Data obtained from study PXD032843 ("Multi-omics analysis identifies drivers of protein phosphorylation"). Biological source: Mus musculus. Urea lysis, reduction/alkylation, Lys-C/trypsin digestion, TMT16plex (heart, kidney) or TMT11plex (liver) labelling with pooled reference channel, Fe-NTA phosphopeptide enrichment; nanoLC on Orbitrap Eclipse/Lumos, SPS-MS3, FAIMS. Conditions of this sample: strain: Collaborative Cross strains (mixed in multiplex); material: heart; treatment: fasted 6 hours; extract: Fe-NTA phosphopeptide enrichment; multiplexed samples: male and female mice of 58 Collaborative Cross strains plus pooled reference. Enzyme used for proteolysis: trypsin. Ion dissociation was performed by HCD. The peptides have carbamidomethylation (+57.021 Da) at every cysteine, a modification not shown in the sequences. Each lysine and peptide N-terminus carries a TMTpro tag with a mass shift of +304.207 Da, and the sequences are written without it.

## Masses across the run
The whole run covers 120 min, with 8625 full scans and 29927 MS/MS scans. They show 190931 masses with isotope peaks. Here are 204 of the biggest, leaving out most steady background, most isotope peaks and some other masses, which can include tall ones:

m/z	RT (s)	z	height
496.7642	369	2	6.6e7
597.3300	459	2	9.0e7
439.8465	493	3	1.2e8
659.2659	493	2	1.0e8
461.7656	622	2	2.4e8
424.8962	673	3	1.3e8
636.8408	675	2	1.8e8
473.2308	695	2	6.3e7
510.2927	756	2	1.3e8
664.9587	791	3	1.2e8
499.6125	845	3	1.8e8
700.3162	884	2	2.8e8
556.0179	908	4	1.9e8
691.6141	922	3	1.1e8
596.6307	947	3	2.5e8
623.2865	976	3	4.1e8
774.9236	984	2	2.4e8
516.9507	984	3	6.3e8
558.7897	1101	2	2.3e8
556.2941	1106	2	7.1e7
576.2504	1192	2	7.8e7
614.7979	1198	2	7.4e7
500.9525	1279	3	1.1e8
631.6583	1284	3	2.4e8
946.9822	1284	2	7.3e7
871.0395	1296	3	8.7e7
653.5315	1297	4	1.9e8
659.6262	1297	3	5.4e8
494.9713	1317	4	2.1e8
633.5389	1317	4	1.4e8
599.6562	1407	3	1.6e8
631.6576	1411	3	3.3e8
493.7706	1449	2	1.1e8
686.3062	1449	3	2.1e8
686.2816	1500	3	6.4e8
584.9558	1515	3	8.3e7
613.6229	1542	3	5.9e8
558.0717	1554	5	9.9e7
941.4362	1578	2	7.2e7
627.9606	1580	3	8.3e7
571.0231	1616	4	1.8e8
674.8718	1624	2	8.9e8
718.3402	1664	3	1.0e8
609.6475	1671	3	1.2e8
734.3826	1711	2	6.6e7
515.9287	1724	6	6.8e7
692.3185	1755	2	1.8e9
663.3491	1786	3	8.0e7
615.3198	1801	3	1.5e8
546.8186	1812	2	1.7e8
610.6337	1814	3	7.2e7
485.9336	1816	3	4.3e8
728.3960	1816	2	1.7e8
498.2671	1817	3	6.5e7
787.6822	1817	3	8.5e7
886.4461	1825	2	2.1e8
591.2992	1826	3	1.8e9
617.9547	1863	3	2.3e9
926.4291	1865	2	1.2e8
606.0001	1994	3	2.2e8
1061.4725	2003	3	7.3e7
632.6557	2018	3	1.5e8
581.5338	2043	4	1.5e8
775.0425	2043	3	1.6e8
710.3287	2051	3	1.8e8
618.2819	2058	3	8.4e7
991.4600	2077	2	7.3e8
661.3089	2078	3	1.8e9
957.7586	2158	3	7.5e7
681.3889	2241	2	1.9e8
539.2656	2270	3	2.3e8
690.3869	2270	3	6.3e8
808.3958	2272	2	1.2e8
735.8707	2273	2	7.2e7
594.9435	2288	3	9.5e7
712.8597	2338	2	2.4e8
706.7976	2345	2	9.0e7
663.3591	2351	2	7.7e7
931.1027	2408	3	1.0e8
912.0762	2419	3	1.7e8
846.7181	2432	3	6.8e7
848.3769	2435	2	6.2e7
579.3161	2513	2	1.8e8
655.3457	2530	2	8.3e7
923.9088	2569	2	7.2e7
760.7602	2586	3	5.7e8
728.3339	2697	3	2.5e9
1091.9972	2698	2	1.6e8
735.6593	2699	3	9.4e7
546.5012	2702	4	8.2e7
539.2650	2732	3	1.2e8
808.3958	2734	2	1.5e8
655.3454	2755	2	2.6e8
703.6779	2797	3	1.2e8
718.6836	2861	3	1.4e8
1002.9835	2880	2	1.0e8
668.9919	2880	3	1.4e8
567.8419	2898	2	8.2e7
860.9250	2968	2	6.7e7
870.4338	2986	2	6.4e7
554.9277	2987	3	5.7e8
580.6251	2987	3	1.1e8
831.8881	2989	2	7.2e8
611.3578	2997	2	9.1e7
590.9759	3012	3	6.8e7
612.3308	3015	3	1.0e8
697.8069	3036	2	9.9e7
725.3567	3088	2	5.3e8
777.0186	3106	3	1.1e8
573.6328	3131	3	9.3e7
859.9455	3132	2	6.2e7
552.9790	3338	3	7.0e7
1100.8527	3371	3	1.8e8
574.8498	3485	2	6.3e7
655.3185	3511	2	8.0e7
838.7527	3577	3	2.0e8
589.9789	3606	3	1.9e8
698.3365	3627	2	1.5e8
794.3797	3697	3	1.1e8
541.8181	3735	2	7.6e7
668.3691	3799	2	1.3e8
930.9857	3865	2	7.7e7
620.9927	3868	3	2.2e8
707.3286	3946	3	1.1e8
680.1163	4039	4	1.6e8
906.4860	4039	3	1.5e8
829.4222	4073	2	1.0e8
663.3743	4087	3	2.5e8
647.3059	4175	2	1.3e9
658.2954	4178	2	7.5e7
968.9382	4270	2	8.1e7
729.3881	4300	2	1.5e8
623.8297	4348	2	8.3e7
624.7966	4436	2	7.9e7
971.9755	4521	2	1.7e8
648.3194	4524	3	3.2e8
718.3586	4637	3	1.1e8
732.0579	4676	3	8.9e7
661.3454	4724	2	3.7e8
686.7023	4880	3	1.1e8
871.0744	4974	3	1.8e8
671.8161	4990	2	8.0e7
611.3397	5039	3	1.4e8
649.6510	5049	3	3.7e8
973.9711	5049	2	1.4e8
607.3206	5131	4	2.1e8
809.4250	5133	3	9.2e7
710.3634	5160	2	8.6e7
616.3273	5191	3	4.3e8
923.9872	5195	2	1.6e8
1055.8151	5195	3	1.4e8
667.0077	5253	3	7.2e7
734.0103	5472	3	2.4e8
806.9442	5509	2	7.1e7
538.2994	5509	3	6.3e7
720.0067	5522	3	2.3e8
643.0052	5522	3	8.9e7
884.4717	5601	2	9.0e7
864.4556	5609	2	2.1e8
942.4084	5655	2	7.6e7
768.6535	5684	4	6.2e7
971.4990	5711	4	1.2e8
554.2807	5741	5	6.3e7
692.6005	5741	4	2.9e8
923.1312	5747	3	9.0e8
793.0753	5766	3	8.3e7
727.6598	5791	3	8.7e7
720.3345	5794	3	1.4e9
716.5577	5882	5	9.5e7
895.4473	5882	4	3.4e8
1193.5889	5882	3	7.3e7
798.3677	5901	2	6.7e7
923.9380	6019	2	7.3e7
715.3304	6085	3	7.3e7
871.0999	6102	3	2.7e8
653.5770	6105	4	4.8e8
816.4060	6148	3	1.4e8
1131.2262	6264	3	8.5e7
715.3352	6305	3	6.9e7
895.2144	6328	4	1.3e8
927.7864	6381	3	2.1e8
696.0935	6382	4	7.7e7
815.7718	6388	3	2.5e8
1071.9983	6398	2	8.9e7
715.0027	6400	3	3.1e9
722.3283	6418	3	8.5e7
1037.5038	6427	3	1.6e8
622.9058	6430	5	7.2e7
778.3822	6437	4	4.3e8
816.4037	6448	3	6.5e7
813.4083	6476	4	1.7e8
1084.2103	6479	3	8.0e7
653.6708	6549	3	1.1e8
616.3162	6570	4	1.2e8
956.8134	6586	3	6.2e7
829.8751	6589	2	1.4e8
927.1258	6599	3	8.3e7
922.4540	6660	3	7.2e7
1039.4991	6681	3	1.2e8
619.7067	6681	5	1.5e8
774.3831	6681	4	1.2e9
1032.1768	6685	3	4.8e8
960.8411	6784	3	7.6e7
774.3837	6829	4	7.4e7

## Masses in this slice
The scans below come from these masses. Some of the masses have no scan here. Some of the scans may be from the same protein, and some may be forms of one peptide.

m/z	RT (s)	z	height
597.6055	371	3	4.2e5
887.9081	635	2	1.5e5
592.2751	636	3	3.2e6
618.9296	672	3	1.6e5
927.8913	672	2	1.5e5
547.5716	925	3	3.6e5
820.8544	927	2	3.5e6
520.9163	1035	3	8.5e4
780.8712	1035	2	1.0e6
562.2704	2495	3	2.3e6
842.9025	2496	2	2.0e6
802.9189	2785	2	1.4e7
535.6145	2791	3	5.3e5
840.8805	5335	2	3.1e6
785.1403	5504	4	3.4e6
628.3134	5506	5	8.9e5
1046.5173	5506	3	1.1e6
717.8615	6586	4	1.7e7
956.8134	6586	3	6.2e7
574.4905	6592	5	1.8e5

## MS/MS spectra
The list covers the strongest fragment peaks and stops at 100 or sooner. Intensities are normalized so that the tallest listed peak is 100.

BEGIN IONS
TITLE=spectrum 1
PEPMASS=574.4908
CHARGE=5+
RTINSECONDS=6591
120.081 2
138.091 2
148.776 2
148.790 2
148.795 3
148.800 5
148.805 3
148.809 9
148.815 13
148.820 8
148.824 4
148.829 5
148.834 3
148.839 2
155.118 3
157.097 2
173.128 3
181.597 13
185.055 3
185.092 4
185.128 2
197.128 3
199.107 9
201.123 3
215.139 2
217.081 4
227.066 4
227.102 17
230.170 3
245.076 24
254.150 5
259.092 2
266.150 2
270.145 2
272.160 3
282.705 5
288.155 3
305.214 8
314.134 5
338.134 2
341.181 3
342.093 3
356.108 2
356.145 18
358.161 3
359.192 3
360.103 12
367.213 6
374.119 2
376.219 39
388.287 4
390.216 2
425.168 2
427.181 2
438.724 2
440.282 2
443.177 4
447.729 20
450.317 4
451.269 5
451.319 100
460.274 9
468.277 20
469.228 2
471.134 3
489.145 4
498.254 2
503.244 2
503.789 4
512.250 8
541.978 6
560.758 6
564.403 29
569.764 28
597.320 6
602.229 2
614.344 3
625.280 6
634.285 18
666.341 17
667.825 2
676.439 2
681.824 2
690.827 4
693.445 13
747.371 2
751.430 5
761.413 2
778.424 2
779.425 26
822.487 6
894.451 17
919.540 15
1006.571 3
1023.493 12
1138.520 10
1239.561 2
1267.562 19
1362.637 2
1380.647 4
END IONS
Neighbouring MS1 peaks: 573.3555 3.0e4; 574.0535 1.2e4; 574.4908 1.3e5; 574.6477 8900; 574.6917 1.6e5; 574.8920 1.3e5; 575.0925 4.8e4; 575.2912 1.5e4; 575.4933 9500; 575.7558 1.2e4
Annotation: y1 +K (451.32), y2 +L (564.40), y2++ (282.71), y3 +E (693.45), y4 +E (822.49), y5 +P (919.54), y5++ (460.27), y6 +S (1006.57), y6++ (503.79), b1 +Y (468.28), b2 +E (597.32), y5-H2O++ (451.27), b3-H3PO4 (666.34), b4-H3PO4 (779.43), b5-H3PO4 (894.45), b6-H3PO4 (1023.49), b7-H3PO4 (1138.52), b8-H3PO4 (1267.56), b9-H3PO4 (1380.65), a1 (440.28), internal SP-CO (157.10), internal SL-CO (173.13), internal SP (185.09), internal LA (185.13), internal PE-CO (199.11), internal SL (201.12), internal DE-CO (217.08), internal DE-H2O (227.07), internal PE (227.10), internal DE (245.08), internal LAS-H2O (254.15), internal EE (259.09), internal SLS-H2O (270.15), internal LAS (272.16), internal SLS (288.16), internal SPE (314.13), internal PEE-H2O (338.13), internal DED-H2O (342.09), internal EDE-H2O (356.11), internal PEE (356.15), internal IDE (358.16), internal ASLS (359.19), internal DED (360.10), internal EDE (374.12), internal SPEE (443.18), internal PEEL (469.23), internal DEDE (489.15), tag ion (305.21)
First choice: YES[+79.9663]IDEDELLASLSPEELK (almost certain)
Source protein: Leiomodin-2 (Lmod2, Q3UHZ5)

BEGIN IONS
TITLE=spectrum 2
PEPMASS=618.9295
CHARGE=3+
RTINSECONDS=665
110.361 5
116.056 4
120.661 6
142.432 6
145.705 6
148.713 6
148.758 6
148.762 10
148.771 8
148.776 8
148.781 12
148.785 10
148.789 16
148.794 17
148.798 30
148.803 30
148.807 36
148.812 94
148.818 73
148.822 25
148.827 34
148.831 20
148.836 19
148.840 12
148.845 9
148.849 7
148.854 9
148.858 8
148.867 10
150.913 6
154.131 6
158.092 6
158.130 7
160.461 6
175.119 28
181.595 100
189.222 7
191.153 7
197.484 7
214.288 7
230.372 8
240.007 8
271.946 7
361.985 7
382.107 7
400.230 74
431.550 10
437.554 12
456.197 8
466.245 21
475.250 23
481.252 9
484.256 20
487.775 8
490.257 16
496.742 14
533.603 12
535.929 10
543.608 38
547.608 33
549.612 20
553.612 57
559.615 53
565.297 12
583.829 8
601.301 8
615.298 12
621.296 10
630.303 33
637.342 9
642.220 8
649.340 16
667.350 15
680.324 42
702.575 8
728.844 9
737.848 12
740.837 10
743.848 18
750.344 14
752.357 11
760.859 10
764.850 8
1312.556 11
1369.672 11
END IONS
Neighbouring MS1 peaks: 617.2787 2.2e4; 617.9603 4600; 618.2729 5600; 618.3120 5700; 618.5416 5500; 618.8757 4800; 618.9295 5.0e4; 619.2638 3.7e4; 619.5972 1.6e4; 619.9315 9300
Annotation: y1 +R (175.12), y3 +PQ (400.23), b2 +ME (565.30), b3 +D (680.32), y1-NH3 (158.09), y6-H3PO4 (667.35), b6-H3PO4++ (496.74)
First choice: MEDSS[+79.9663]RPST[+79.9663]PQR (less likely); alternatively MEDS[+79.9663]SRPST[+79.9663]PQR (less likely); alternatively MEDSS[+79.9663]RPS[+79.9663]TPQR (less likely); alternatively MEDS[+79.9663]SRPS[+79.9663]TPQR (less likely)
The peaks do not settle the modification site.
Source protein: Leiomodin-2 (Lmod2, Q3UHZ5)

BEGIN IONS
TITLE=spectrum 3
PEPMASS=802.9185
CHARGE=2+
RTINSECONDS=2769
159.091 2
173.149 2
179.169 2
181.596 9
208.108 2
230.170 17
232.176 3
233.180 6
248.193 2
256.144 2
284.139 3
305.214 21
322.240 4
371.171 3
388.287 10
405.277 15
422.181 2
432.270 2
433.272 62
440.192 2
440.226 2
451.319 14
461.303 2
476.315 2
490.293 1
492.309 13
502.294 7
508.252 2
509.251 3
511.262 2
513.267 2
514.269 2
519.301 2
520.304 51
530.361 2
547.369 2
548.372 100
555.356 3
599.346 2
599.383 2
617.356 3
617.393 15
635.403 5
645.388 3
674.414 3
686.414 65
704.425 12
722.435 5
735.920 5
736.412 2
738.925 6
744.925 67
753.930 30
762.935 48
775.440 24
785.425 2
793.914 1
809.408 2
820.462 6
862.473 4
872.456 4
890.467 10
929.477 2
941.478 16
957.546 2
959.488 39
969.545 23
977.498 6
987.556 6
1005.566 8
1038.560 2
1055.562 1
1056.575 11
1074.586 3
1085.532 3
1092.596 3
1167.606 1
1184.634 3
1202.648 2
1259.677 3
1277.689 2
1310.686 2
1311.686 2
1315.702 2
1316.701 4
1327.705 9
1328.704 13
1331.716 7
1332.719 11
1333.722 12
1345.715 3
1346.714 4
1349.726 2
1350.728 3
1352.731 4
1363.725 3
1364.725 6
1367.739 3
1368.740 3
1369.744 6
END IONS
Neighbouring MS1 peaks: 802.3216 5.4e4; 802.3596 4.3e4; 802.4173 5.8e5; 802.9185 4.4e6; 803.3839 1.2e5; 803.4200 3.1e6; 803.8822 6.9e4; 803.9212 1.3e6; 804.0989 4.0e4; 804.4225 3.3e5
Annotation: y1 +K (451.32), y2 +P (548.37), y6 (1085.53), b1 +Q (433.27), b2 +S (520.30), b3 +P (617.36), b5 +WS (890.47), y2-H2O (530.36), y3-H3PO4 (617.39), y4-H3PO4 (704.43), y6-H3PO4 (987.56), y7-H3PO4 (1074.59), b2-H2O (502.29), b3-H2O (599.35), b4-H2O (785.43), b5-H2O (872.46), b6-H3PO4 (959.49), a1 (405.28), a2 (492.31), a5 (862.47), precursor-H3PO4++ (753.93), precursor-H2O++ (793.91), internal PW-CO (256.14), internal PW (284.14), internal SPW (371.17), immonium W (159.09), tag ion (305.21)
First choice: QSPWSS[+79.9663]PK (highly likely); alternatively QSPWS[+79.9663]SPK (less likely)
The peaks do not settle the modification site.
Source protein: Leiomodin-2 (Lmod2, Q3UHZ5)

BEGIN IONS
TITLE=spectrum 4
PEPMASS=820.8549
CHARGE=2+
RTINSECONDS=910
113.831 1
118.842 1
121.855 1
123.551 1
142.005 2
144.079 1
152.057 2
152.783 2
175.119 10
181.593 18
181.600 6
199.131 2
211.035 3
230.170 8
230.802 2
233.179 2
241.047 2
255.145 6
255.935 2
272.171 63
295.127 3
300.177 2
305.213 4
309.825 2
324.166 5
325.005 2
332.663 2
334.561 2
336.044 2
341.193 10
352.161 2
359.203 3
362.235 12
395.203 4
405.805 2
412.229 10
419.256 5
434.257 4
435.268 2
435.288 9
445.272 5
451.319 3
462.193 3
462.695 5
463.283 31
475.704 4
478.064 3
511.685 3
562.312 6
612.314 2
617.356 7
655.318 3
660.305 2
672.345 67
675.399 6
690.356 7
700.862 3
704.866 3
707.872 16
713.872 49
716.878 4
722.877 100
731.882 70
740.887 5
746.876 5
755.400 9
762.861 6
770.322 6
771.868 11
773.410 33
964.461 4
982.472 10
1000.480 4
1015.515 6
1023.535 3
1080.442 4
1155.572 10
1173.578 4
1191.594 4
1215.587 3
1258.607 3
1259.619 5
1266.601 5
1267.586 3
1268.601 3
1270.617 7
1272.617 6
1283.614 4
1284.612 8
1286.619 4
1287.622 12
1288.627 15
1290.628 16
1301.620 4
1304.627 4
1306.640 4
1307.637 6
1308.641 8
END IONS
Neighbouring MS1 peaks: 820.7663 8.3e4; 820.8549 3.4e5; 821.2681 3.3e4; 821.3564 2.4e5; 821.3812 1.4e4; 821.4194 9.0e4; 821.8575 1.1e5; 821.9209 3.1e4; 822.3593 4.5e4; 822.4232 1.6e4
Annotation: y1 +R (175.12), y2 +P (272.17), y6 (770.32), b1 +G (362.24), b2 +T (463.28), b4 +PG (617.36), y2-NH3 (255.15), y3-H3PO4 (341.19), y4-H3PO4 (412.23), y6-H3PO4 (672.35), y10-H3PO4 (1080.44), b2-H2O (445.27), b6-H3PO4 (773.41), a2 (435.29), precursor-H3PO4++ (771.87), tag ion (305.21)
First choice: GTPGSS[+79.9663]PYAS[+79.9663]PR (highly likely); alternatively GTPGS[+79.9663]SPYAS[+79.9663]PR (less likely)
The peaks do not settle the modification site.
Source protein: Leiomodin-2 (Lmod2, Q3UHZ5)

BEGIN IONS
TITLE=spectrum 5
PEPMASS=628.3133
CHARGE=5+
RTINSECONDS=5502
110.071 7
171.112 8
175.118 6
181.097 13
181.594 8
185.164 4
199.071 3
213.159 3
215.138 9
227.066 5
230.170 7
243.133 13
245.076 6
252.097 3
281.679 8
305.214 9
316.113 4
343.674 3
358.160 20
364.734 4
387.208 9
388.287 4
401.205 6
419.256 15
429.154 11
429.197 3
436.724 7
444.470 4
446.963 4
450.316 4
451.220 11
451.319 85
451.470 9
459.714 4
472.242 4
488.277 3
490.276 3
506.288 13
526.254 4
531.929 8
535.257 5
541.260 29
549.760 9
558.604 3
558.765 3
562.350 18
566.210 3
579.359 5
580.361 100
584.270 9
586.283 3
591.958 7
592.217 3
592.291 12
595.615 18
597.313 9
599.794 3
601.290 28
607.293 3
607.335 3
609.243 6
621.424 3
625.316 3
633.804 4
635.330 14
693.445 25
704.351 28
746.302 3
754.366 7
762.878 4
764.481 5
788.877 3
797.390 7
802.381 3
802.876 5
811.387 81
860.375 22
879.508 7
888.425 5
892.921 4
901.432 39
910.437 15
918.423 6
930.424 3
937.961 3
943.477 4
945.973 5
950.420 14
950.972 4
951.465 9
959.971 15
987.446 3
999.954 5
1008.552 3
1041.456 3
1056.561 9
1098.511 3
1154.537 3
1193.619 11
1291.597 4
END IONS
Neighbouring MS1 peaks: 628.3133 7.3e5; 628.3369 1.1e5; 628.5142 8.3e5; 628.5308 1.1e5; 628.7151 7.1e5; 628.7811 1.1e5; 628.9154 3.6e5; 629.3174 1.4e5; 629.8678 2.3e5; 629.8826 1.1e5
Annotation: y1 +K (451.32), y2 +E (580.36), y3 +L (693.45), y4 +A (764.48), y5 +D (879.51), y6 +E (1008.55), b1 +N (419.26), b2 +S (506.29), b3 +E (635.33), b7 (1041.46), b8 +I (1154.54), b9 +H (1291.60), b13++ (860.38), y2-H2O (562.35), y2-H2O++ (281.68), b2-H2O (488.28), b4-H3PO4 (704.35), b7-H3PO4 (943.48), b8-H3PO4 (1056.56), b9-H3PO4 (1193.62), b9-H3PO4++ (597.31), b12-H3PO4++ (754.37), b13-H3PO4++ (811.39), b15-H3PO4++ (910.44), b15-H2O++ (950.42), b16-H3PO4++ (959.97), b16-H2O++ (999.95), a3 (607.34), internal VI-CO (185.16), internal VI (213.16), internal IE-CO (215.14), internal ED-H2O (227.07), internal IE (243.13), internal ED (245.08), internal EDA (316.11), internal IED (358.16), internal PCGN (429.15), internal IEDA (429.20), internal PAAIH (490.28), immonium H (110.07), tag ion (305.21)
First choice: NSES[+79.9663]PAAIHPCGNPTVIEDALEK (almost certain)
Source protein: Leiomodin-2 (Lmod2, Q3UHZ5)

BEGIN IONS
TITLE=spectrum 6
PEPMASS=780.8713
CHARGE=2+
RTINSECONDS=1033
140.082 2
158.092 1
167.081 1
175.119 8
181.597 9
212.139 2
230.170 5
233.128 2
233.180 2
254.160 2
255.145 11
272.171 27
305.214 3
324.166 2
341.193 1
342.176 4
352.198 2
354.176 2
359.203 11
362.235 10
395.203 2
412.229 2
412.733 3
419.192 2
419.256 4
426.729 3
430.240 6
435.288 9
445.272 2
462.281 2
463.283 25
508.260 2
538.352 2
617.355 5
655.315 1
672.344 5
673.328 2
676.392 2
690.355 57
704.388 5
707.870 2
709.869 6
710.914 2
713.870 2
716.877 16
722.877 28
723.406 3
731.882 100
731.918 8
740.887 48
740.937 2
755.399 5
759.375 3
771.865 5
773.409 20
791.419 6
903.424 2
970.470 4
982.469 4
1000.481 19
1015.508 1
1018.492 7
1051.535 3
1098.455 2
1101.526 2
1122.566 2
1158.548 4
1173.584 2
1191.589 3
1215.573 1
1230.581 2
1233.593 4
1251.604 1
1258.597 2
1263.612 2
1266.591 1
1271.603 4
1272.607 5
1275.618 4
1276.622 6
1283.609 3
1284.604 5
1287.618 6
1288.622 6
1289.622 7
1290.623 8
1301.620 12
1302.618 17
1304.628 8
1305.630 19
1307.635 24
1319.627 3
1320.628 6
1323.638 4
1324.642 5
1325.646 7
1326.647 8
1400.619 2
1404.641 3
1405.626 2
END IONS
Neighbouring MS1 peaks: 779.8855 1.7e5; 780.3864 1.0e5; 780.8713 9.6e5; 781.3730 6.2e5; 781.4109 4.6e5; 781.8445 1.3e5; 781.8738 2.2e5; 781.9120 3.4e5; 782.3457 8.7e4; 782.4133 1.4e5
Compared with scan 4, the neutral mass is about 79.97 Da lighter. The peaks in common include scan 4's b1, b2, b4, y1 and y2. Moved by the same mass: scan 4's y6 to 690.36.
Annotation: y1 +R (175.12), y2 +P (272.17), y3 +S (359.20), y4 +A (430.24), y6 +PY (690.36), y10 (1098.46), b1 +G (362.24), b2 +T (463.28), b4 +PG (617.36), b5 +S (704.39), y1-NH3 (158.09), y2-H2O (254.16), y2-NH3 (255.15), y3-H2O (341.19), y3-NH3 (342.18), y4-H2O (412.23), y6-H2O (672.34), y6-NH3 (673.33), y7-H3PO4 (759.38), y9-H3PO4 (903.42), y10-H3PO4 (1000.48), y11-H3PO4 (1101.53), b2-H2O (445.27), b6-H3PO4 (773.41), b10-H3PO4 (1191.59), a2 (435.29), a5 (676.39), precursor-H3PO4++ (731.88), precursor-H2O++ (771.87), internal PYAS (419.19), tag ion (305.21)
First choice: GTPGSS[+79.9663]PYASPR (almost certain)
Source protein: Leiomodin-2 (Lmod2, Q3UHZ5)

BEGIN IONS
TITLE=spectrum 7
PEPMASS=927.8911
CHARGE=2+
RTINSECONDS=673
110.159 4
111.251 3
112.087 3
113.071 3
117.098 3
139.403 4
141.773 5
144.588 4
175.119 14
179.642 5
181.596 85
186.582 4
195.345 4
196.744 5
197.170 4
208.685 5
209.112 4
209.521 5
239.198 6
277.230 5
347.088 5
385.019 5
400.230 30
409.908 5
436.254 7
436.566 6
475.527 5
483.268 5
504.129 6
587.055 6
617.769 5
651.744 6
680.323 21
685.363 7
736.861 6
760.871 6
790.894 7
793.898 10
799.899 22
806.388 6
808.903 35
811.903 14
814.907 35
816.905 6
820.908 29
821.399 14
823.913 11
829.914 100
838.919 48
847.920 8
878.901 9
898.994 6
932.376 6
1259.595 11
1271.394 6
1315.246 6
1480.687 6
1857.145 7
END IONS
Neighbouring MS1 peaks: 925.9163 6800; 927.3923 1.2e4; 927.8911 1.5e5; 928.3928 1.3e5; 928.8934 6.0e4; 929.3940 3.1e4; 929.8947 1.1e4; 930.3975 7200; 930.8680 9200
Annotation: y1 +R (175.12), y3 +PQ (400.23), y6 +PST (685.36), b1 +M (436.25), b3 +ED (680.32), y4-H2O (483.27), precursor-H3PO4++ (878.90), immonium R-NH3 (112.09)
First choice: MEDS[+79.9663]S[+79.9663]RPSTPQR (less likely); alternatively MEDS[+79.9663]SRPST[+79.9663]PQR (less likely); alternatively MEDSS[+79.9663]RPST[+79.9663]PQR (less likely); alternatively MEDSSRPS[+79.9663]T[+79.9663]PQR (less likely)
The peaks do not settle the modification site.
Source protein: Leiomodin-2 (Lmod2, Q3UHZ5)

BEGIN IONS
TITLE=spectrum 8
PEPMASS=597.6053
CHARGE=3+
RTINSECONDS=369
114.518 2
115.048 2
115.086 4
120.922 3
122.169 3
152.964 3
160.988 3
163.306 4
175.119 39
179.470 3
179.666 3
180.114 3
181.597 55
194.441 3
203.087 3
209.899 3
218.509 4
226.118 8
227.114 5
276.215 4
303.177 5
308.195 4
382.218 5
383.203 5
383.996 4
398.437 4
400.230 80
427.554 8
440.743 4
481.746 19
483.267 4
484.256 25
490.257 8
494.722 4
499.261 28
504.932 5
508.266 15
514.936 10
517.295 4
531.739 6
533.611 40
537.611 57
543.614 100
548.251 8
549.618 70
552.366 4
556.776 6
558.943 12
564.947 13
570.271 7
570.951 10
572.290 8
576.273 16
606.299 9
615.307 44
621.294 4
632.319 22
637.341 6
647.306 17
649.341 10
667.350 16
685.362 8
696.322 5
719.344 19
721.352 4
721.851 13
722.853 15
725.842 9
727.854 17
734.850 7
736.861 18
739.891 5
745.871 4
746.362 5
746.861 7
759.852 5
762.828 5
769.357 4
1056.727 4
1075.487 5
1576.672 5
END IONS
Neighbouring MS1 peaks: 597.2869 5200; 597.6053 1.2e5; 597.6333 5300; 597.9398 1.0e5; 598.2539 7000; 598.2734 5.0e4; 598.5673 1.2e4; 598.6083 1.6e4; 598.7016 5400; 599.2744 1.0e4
Annotation: y1 +R (175.12), y2 +Q (303.18), y3 +P (400.23), y9++ (548.25), b3 +M[+15.9949]ED (696.32), y3-H2O (382.22), y3-NH3 (383.20), y4-H3PO4 (483.27), y6-H3PO4 (667.35), y9-H3PO4++ (499.26), y10-H3PO4++ (556.78), y11-H3PO4++ (621.29), b2-CH4SO (517.30), b3-CH4SO (632.32), b9-H3PO4++ (647.31), precursor-H3PO4+++ (564.95), precursor-CH4SO+++ (576.27)
First choice: M[+15.9949]EDSSRPST[+79.9663]PQR (about even); alternatively M[+15.9949]EDS[+79.9663]SRPSTPQR (less likely); alternatively M[+15.9949]EDSS[+79.9663]RPSTPQR (less likely)
The peaks do not settle the modification site.
Source protein: Leiomodin-2 (Lmod2, Q3UHZ5)

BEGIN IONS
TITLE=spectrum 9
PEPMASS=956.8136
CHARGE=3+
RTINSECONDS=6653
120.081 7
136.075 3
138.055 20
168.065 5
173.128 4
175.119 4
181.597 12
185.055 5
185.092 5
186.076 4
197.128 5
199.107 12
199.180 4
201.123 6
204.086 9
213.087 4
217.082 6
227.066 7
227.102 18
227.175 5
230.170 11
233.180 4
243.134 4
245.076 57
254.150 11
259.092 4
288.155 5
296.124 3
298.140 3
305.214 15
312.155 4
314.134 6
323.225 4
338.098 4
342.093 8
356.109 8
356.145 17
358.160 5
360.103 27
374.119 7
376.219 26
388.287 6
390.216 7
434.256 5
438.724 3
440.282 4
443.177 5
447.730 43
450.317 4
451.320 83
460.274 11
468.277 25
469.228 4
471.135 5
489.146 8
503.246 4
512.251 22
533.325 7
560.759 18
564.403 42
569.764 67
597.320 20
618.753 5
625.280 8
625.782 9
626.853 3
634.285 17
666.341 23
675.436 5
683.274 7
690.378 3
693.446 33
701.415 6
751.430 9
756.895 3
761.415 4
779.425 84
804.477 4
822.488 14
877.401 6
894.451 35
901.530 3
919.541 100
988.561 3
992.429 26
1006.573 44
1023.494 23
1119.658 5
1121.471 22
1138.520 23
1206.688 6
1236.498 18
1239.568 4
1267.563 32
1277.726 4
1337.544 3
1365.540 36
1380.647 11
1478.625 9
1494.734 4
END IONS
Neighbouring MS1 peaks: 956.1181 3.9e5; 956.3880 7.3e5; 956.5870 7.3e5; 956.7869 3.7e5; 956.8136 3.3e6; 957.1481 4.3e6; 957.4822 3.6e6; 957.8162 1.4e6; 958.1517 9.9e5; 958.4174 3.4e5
Same neutral mass as scan 1, at another charge. The peaks in common include scan 1's b2, y1, y2, y3, y4, y5, y5++ and y6.
Annotation: y1 +K (451.32), y2 +L (564.40), y3 +E (693.45), y4 +E (822.49), y5 +P (919.54), y5++ (460.27), y6 +S (1006.57), y7 +L (1119.66), y8 +S (1206.69), y9 +A (1277.73), b1 +Y (468.28), b2 +E (597.32), b4 +S[+79.9663]I (877.40), b5 +D (992.43), b6 +E (1121.47), b7 +D (1236.50), b8 +E (1365.54), b9 +L (1478.63), y3-H2O (675.44), y4-H2O (804.48), y5-H2O (901.53), y6-H2O (988.56), b3-H3PO4 (666.34), b4-H3PO4 (779.43), b5-H3PO4 (894.45), b6-H3PO4 (1023.49), b7-H3PO4 (1138.52), b8-H3PO4 (1267.56), b9-H3PO4 (1380.65), a1 (440.28), a8 (1337.54), internal SL-CO (173.13), internal SP (185.09), internal PE-CO (199.11), internal LL-CO (199.18), internal SL (201.12), internal DE-CO (217.08), internal DE-H2O (227.07), internal PE (227.10), internal LL (227.18), internal EL (243.13), internal DE (245.08), internal EE (259.09), internal SLS (288.16), internal SPE-H2O (296.12), internal SPE (314.13), internal DED-H2O (342.09), internal EDE-H2O (356.11), internal PEE (356.15), internal IDE (358.16), internal DED (360.10), internal EDE (374.12), internal SPEE (443.18), internal PEEL (469.23), internal DEDE (489.15), immonium Y (136.08), tag ion (305.21)
First choice: YES[+79.9663]IDEDELLASLSPEELK (almost certain)
Source protein: Leiomodin-2 (Lmod2, Q3UHZ5)

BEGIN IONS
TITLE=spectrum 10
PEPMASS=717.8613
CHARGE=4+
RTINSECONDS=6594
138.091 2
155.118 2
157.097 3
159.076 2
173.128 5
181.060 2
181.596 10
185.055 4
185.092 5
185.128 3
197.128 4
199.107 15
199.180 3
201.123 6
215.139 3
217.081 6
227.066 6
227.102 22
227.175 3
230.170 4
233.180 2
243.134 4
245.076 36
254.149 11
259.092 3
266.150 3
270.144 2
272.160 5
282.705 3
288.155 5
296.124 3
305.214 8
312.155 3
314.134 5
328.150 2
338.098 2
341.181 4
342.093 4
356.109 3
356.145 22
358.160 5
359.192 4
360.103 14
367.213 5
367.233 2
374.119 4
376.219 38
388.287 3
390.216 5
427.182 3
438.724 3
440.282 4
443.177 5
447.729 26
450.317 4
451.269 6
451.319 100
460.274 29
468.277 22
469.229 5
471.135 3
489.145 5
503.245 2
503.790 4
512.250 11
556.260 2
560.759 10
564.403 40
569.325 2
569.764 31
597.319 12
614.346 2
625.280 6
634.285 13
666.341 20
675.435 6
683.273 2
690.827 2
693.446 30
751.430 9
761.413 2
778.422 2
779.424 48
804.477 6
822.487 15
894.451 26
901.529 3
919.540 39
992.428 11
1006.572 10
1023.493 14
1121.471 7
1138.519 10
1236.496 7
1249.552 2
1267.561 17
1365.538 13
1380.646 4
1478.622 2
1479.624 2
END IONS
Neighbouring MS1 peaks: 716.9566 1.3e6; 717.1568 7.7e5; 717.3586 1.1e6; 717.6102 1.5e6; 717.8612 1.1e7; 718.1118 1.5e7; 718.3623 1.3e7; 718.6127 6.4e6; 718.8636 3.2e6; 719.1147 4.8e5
Same neutral mass as scan 1, at another charge and at about the same time. The peaks in common include that scan's y2, y2++, y3, y4, y5, y5++, y6 and y6++.
Annotation: y1 +K (451.32), y2 +L (564.40), y2++ (282.71), y3 +E (693.45), y4 +E (822.49), y5 +P (919.54), y5++ (460.27), y6 +S (1006.57), y6++ (503.79), b1 +Y (468.28), b2 +E (597.32), b5 +S[+79.9663]ID (992.43), b6 +E (1121.47), b7 +D (1236.50), b8 +E (1365.54), b9 +L (1478.62), y3-H2O (675.44), y4-H2O (804.48), y5-H2O (901.53), y5-H2O++ (451.27), b3-H3PO4 (666.34), b4-H3PO4 (779.42), b5-H3PO4 (894.45), b6-H3PO4 (1023.49), b7-H3PO4 (1138.52), b8-H3PO4 (1267.56), b9-H3PO4 (1380.65), a1 (440.28), a2 (569.33), internal SP-CO (157.10), internal AS (159.08), internal SL-CO (173.13), internal SP (185.09), internal LA (185.13), internal PE-CO (199.11), internal LL-CO (199.18), internal SL (201.12), internal EL-CO (215.14), internal DE-CO (217.08), internal DE-H2O (227.07), internal PE (227.10), internal LL (227.18), internal EL (243.13), internal DE (245.08), internal LAS-H2O (254.15), internal EE (259.09), internal SLS-H2O (270.14), internal LAS (272.16), internal SLS (288.16), internal SPE-H2O (296.12), internal SPE (314.13), internal DED-H2O (342.09), internal EDE-H2O (356.11), internal PEE (356.15), internal IDE (358.16), internal ASLS (359.19), internal DED (360.10), internal EDE (374.12), internal SPEE (443.18), internal PEEL (469.23), internal DEDE (489.15), tag ion (305.21), b9 iso1 (1479.62)
First choice: YES[+79.9663]IDEDELLASLSPEELK (almost certain)
Source protein: Leiomodin-2 (Lmod2, Q3UHZ5)

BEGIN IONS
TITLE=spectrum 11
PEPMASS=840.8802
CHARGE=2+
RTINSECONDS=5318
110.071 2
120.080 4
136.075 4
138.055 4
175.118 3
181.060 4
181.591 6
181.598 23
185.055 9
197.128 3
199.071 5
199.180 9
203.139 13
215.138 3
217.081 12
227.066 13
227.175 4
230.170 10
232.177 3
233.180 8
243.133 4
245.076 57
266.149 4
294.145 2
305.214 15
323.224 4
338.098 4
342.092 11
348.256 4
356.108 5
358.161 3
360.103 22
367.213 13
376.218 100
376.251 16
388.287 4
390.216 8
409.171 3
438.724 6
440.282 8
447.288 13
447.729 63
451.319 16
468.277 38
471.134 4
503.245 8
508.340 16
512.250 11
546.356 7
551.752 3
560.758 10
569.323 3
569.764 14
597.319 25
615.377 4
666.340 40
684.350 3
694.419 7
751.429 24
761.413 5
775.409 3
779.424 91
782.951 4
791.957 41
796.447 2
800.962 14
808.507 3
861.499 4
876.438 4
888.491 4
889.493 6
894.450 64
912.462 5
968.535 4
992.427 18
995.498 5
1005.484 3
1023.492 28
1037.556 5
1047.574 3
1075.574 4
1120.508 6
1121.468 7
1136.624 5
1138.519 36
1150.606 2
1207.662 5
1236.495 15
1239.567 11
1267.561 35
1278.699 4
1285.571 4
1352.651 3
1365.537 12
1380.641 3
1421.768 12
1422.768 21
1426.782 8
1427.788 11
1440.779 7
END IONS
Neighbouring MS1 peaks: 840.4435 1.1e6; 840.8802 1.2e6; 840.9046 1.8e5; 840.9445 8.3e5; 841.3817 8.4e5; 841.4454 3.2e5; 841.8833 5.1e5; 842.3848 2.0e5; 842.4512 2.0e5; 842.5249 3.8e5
Compared with scan 10, this peptide measures about 1187.67 Da lighter. Shared peaks include that scan's b1, b2, b5, b6, b7 and b8.
Annotation: y2 +LA (203.14), b1 +Y (468.28), b2 +E (597.32), b5 +S[+79.9663]ID (992.43), b6 +E (1121.47), b7 +D (1236.50), b8 +E (1365.54), b3-H3PO4 (666.34), b4-H3PO4 (779.42), b5-H3PO4 (894.45), b6-H3PO4 (1023.49), b7-H3PO4 (1138.52), b8-H3PO4 (1267.56), b9-H3PO4 (1380.64), a1 (440.28), a2 (569.32), internal DED-H2O (342.09), internal IDE (358.16), internal DED (360.10), immonium Y (136.08), tag ion (305.21)
First choice: YES[+79.9663]IDEDELLA (almost certain)
Source protein: Leiomodin-2 (Lmod2, Q3UHZ5)

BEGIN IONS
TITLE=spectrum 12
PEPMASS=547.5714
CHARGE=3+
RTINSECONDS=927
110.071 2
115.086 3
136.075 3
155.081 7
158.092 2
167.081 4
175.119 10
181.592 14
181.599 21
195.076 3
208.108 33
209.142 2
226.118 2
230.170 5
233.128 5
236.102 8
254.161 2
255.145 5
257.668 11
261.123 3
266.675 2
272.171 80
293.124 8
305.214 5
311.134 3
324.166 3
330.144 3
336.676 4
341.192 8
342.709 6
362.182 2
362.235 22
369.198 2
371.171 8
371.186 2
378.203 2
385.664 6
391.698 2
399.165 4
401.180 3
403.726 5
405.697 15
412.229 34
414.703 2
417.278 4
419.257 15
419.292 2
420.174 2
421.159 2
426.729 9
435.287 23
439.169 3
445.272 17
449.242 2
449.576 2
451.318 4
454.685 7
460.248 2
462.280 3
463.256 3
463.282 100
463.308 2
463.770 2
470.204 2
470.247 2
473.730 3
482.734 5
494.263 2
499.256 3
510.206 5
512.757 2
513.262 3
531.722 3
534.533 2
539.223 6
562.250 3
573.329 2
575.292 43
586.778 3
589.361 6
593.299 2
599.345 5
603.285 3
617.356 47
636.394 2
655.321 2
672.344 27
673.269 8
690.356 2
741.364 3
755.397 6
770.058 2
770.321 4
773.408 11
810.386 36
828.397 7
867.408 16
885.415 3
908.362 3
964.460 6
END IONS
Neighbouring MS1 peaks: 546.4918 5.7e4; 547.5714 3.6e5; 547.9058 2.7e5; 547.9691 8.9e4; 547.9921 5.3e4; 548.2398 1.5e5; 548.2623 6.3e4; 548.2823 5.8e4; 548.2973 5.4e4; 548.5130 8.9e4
Same neutral mass as scan 4, in a different charge state and at about the same time. The peaks in common include scan 4's b1, b2, b4, y1, y2 and y6.
Annotation: y1 +R (175.12), y2 +P (272.17), y3 +S[+79.9663] (439.17), y4 +A (510.21), y5 +Y (673.27), y6 +P (770.32), y6++ (385.66), b1 +G (362.24), b2 +T (463.28), b4 +PG (617.36), y1-NH3 (158.09), y2-H2O (254.16), y2-NH3 (255.15), y3-H3PO4 (341.19), y3-H2O (421.16), y4-H3PO4 (412.23), y5-H3PO4 (575.29), y6-H3PO4 (672.34), y6-H3PO4++ (336.68), y7-H3PO4++ (420.17), b2-H2O (445.27), b4-H2O (599.35), b6-H3PO4 (773.41), a2 (435.29), a4 (589.36), internal PG (155.08), internal PY-CO (233.13), internal PY (261.12), immonium Y (136.08), tag ion (305.21)
First choice: GTPGSS[+79.9663]PYAS[+79.9663]PR (highly likely)
Source protein: Leiomodin-2 (Lmod2, Q3UHZ5)

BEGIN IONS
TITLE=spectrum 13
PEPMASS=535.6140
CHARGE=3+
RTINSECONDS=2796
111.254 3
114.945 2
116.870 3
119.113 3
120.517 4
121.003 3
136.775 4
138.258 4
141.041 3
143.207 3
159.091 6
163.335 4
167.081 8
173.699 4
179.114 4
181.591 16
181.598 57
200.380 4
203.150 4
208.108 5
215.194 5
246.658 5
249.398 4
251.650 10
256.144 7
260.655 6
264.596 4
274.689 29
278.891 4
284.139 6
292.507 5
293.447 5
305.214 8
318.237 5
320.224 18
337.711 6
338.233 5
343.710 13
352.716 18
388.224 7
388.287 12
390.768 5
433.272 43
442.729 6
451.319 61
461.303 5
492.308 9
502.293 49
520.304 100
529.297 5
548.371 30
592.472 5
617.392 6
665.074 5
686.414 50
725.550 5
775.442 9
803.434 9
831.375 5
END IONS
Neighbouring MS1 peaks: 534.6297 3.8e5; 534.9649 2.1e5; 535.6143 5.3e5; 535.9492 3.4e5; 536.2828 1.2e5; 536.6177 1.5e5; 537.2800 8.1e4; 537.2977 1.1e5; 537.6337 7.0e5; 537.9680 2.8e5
The same neutral mass as scan 3, at another charge and at about the same time. The peaks in common include that scan's b1, b2, y1 and y2.
Annotation: y1 +K (451.32), y2 +P (548.37), y2++ (274.69), b1 +Q (433.27), b2 +S (520.30), b4 +PW (803.43), y3-H3PO4 (617.39), y4-H3PO4++ (352.72), b2-H2O (502.29), a2 (492.31), a4 (775.44), internal PW-CO (256.14), internal PW (284.14), immonium W (159.09), tag ion (305.21)
First choice: QSPWSS[+79.9663]PK (more likely than not); alternatively QSPWS[+79.9663]SPK (less likely)
The peaks do not settle the modification site.
Source protein: Leiomodin-2 (Lmod2, Q3UHZ5)

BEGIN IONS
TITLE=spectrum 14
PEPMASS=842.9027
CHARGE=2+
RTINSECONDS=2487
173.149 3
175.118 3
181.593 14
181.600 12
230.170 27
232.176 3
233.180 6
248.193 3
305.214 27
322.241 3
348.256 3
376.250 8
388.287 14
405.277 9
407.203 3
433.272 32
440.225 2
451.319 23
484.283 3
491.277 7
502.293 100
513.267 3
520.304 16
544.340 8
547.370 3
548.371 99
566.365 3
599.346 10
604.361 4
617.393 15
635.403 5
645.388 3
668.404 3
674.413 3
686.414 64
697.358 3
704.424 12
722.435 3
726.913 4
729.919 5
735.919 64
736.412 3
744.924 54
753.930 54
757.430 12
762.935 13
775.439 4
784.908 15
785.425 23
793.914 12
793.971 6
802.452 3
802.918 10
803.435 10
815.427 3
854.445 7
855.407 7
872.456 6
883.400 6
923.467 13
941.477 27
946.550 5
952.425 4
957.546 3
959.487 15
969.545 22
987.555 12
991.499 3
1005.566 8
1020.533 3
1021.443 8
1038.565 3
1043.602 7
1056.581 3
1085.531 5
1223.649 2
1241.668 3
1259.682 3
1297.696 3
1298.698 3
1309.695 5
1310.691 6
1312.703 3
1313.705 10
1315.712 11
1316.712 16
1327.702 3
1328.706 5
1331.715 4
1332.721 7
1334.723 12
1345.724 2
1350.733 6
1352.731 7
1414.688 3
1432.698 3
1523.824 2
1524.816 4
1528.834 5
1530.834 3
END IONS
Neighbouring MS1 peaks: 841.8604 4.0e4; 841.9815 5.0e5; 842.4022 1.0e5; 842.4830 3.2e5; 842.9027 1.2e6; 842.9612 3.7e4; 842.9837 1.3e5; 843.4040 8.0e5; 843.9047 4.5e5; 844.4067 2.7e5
Against scan 3, the neutral mass is about 79.97 Da heavier. Recurring here: that scan's b1, y1, y2 and y6.
Annotation: y1 +K (451.32), y2 +P (548.37), y6 (1085.53), b1 +Q (433.27), b4 +S[+79.9663]PW (883.40), y3-H3PO4 (617.39), y3-H2O (697.36), y4-H3PO4 (704.42), y6-H3PO4 (987.56), b2-H3PO4 (502.29), b3-H3PO4 (599.35), b4-H3PO4 (785.43), b5-H3PO4 (872.46), b5-H2O (952.43), a1 (405.28), a4 (855.41), precursor-H3PO4++ (793.91), tag ion (305.21)
First choice: QS[+79.9663]PWSS[+79.9663]PK (highly likely)
Source protein: Leiomodin-2 (Lmod2, Q3UHZ5)

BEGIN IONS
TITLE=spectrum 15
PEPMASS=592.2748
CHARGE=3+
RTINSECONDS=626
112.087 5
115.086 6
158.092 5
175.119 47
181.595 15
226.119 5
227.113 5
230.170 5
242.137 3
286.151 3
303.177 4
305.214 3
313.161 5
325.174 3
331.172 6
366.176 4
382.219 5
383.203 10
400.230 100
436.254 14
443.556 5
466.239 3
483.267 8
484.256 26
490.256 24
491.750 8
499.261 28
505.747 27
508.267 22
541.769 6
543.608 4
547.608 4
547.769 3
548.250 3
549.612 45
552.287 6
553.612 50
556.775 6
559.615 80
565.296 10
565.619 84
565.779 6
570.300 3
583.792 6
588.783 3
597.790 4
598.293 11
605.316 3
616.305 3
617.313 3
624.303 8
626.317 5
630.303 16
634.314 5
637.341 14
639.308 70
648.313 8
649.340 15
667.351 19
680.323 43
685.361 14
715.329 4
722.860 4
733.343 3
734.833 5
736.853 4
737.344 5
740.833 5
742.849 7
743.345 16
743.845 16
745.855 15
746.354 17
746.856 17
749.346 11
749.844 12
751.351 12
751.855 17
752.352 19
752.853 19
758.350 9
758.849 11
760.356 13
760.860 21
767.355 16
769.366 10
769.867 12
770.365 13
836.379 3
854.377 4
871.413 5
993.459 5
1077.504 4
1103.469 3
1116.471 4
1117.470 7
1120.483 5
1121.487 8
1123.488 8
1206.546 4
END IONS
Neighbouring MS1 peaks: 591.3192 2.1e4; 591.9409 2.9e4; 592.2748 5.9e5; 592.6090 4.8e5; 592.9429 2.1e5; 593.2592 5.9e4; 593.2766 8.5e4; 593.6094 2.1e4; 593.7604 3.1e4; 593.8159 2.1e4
Annotation: y1 +R (175.12), y2 +Q (303.18), y3 +P (400.23), y9++ (548.25), b1 +M (436.25), b2 +E (565.30), b3 +D (680.32), b4 +S (767.36), b6++ +SR (505.75), b8++ +PS (597.79), y1-NH3 (158.09), y2-NH3 (286.15), y3-H2O (382.22), y3-NH3 (383.20), y4-H3PO4 (483.27), y4-H3PO4++ (242.14), y5-H3PO4 (570.30), y6-H3PO4 (667.35), y9-H3PO4++ (499.26), y10-H3PO4++ (556.78), b4-H2O (749.35), b5-H2O (836.38), b6-NH3 (993.46), b8-H2O++ (588.78), b9-H3PO4++ (639.31), precursor-H3PO4+++ (559.62), internal PQ (226.12), internal SSR-H2O (313.16), internal SSR (331.17), immonium R-NH3 (112.09), tag ion (305.21)
First choice: MEDSSRPST[+79.9663]PQR (almost certain)
Source protein: Leiomodin-2 (Lmod2, Q3UHZ5)

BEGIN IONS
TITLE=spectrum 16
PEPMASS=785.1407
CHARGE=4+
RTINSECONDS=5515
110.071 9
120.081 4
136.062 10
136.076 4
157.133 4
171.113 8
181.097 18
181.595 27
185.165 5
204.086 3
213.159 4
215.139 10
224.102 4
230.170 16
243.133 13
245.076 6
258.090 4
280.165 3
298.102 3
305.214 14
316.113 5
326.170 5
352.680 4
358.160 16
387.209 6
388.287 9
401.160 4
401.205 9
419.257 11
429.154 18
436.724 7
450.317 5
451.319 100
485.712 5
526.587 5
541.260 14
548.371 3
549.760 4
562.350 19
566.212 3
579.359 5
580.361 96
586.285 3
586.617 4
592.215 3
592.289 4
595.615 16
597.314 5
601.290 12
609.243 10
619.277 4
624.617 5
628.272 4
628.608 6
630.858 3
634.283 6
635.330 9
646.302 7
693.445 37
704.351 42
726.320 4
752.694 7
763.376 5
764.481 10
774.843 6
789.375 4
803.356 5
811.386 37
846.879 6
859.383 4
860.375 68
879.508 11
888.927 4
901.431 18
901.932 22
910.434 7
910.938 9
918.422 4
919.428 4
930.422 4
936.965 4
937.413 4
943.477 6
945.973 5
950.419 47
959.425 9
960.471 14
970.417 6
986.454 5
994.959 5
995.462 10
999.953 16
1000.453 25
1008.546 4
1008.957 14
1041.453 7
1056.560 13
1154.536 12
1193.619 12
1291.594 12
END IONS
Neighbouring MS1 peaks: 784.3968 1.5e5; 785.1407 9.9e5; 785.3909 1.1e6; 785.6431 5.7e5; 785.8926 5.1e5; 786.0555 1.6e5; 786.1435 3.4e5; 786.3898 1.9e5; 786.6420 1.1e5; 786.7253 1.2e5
The same neutral mass as scan 5, at another charge and at about the same time. Recurring here: scan 5's b9, b13++, y1, y2, y3, y4, y5 and y6.
Annotation: y1 +K (451.32), y2 +E (580.36), y3 +L (693.45), y4 +A (764.48), y5 +D (879.51), y6 +E (1008.55), b1 +N (419.26), b3 +SE (635.33), b6 +S[+79.9663]PA (970.42), b7 +A (1041.45), b8 +I (1154.54), b9 +H (1291.59), b9++ (646.30), b11++ +PC (774.84), b12++ +G (803.36), b13++ +N (860.38), b15++ +PT (959.43), b16++ +V (1008.96), y2-H2O (562.35), b4-H3PO4 (704.35), b7-H3PO4 (943.48), b8-H3PO4 (1056.56), b9-H3PO4 (1193.62), b9-H3PO4++ (597.31), b13-H3PO4++ (811.39), b15-H3PO4++ (910.43), b15-H2O++ (950.42), b16-H2O++ (999.95), b16-NH3++ (1000.45), internal VI-CO (185.17), internal VI (213.16), internal IE-CO (215.14), internal IE (243.13), internal ED (245.08), internal PC (258.09), internal EDA-H2O (298.10), internal EDA (316.11), internal IED (358.16), internal PCGN (429.15), immonium H (110.07), tag ion (305.21), b15-H3PO4++ iso1 (910.94)
First choice: NSES[+79.9663]PAAIHPCGNPTVIEDALEK (almost certain)
Source protein: Leiomodin-2 (Lmod2, Q3UHZ5)

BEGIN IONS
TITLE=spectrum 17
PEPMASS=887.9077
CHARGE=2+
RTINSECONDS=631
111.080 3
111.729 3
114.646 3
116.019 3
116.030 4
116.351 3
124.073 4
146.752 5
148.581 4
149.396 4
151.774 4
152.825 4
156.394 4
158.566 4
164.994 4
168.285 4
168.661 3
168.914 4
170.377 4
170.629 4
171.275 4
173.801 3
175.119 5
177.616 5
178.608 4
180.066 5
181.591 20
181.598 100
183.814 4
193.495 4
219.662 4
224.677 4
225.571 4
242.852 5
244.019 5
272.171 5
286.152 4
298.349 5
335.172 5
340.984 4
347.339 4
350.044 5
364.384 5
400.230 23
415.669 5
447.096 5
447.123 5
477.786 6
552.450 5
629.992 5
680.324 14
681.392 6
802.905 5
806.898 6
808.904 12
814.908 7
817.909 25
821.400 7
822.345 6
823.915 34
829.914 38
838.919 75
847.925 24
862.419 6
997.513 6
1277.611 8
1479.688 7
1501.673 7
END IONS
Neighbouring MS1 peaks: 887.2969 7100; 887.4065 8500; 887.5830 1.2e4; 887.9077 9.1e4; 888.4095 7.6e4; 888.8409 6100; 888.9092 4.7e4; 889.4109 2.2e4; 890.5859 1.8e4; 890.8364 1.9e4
Annotation: y1 +R (175.12), y3 +PQ (400.23), b3 +MED (680.32), y2-NH3 (286.15), y9-H3PO4 (997.51), b9-H3PO4 (1277.61), precursor-H3PO4++ (838.92)
First choice: MEDSSRPST[+79.9663]PQR (less likely); alternatively MEDS[+79.9663]SRPSTPQR (less likely); alternatively MEDSS[+79.9663]RPSTPQR (less likely); alternatively MEDSSRPS[+79.9663]TPQR (less likely)
The peaks do not settle the modification site.
Source protein: Leiomodin-2 (Lmod2, Q3UHZ5)

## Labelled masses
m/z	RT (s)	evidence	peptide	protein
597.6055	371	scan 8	M[+15.9949]EDSSRPST[+79.9663]PQR (site uncertain)	Lmod2
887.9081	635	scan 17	MEDSSRPST[+79.9663]PQR (site uncertain)	Lmod2
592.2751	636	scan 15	MEDSSRPST[+79.9663]PQR	Lmod2
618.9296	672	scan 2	MEDSS[+79.9663]RPST[+79.9663]PQR (site uncertain)	Lmod2
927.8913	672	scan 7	MEDS[+79.9663]S[+79.9663]RPSTPQR (site uncertain)	Lmod2
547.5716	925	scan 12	GTPGSS[+79.9663]PYAS[+79.9663]PR	Lmod2
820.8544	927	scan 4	GTPGSS[+79.9663]PYAS[+79.9663]PR (site uncertain)	Lmod2
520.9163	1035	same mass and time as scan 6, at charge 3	GTPGSS[+79.9663]PYASPR	Lmod2
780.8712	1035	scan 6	GTPGSS[+79.9663]PYASPR	Lmod2
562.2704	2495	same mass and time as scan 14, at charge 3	QS[+79.9663]PWSS[+79.9663]PK	Lmod2
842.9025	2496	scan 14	QS[+79.9663]PWSS[+79.9663]PK	Lmod2
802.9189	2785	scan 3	QSPWSS[+79.9663]PK (site uncertain)	Lmod2
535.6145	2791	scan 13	QSPWSS[+79.9663]PK (site uncertain)	Lmod2
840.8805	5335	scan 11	YES[+79.9663]IDEDELLA	Lmod2
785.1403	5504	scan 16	NSES[+79.9663]PAAIHPCGNPTVIEDALEK	Lmod2
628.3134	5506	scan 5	NSES[+79.9663]PAAIHPCGNPTVIEDALEK	Lmod2
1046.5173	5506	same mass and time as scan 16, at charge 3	NSES[+79.9663]PAAIHPCGNPTVIEDALEK	Lmod2
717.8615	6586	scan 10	YES[+79.9663]IDEDELLASLSPEELK	Lmod2
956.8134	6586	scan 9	YES[+79.9663]IDEDELLASLSPEELK	Lmod2
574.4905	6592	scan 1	YES[+79.9663]IDEDELLASLSPEELK	Lmod2

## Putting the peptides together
- Scans 1, 2, 3, 4, 5, 6, 7, 8, 9, 10, 11, 12, 13, 14, 15, 16 and 17: 6 peptides of Leiomodin-2 (Lmod2, Q3UHZ5). These scans cover residues 13-31, 190-212, 390-409 and 511-522 of its 550 residues.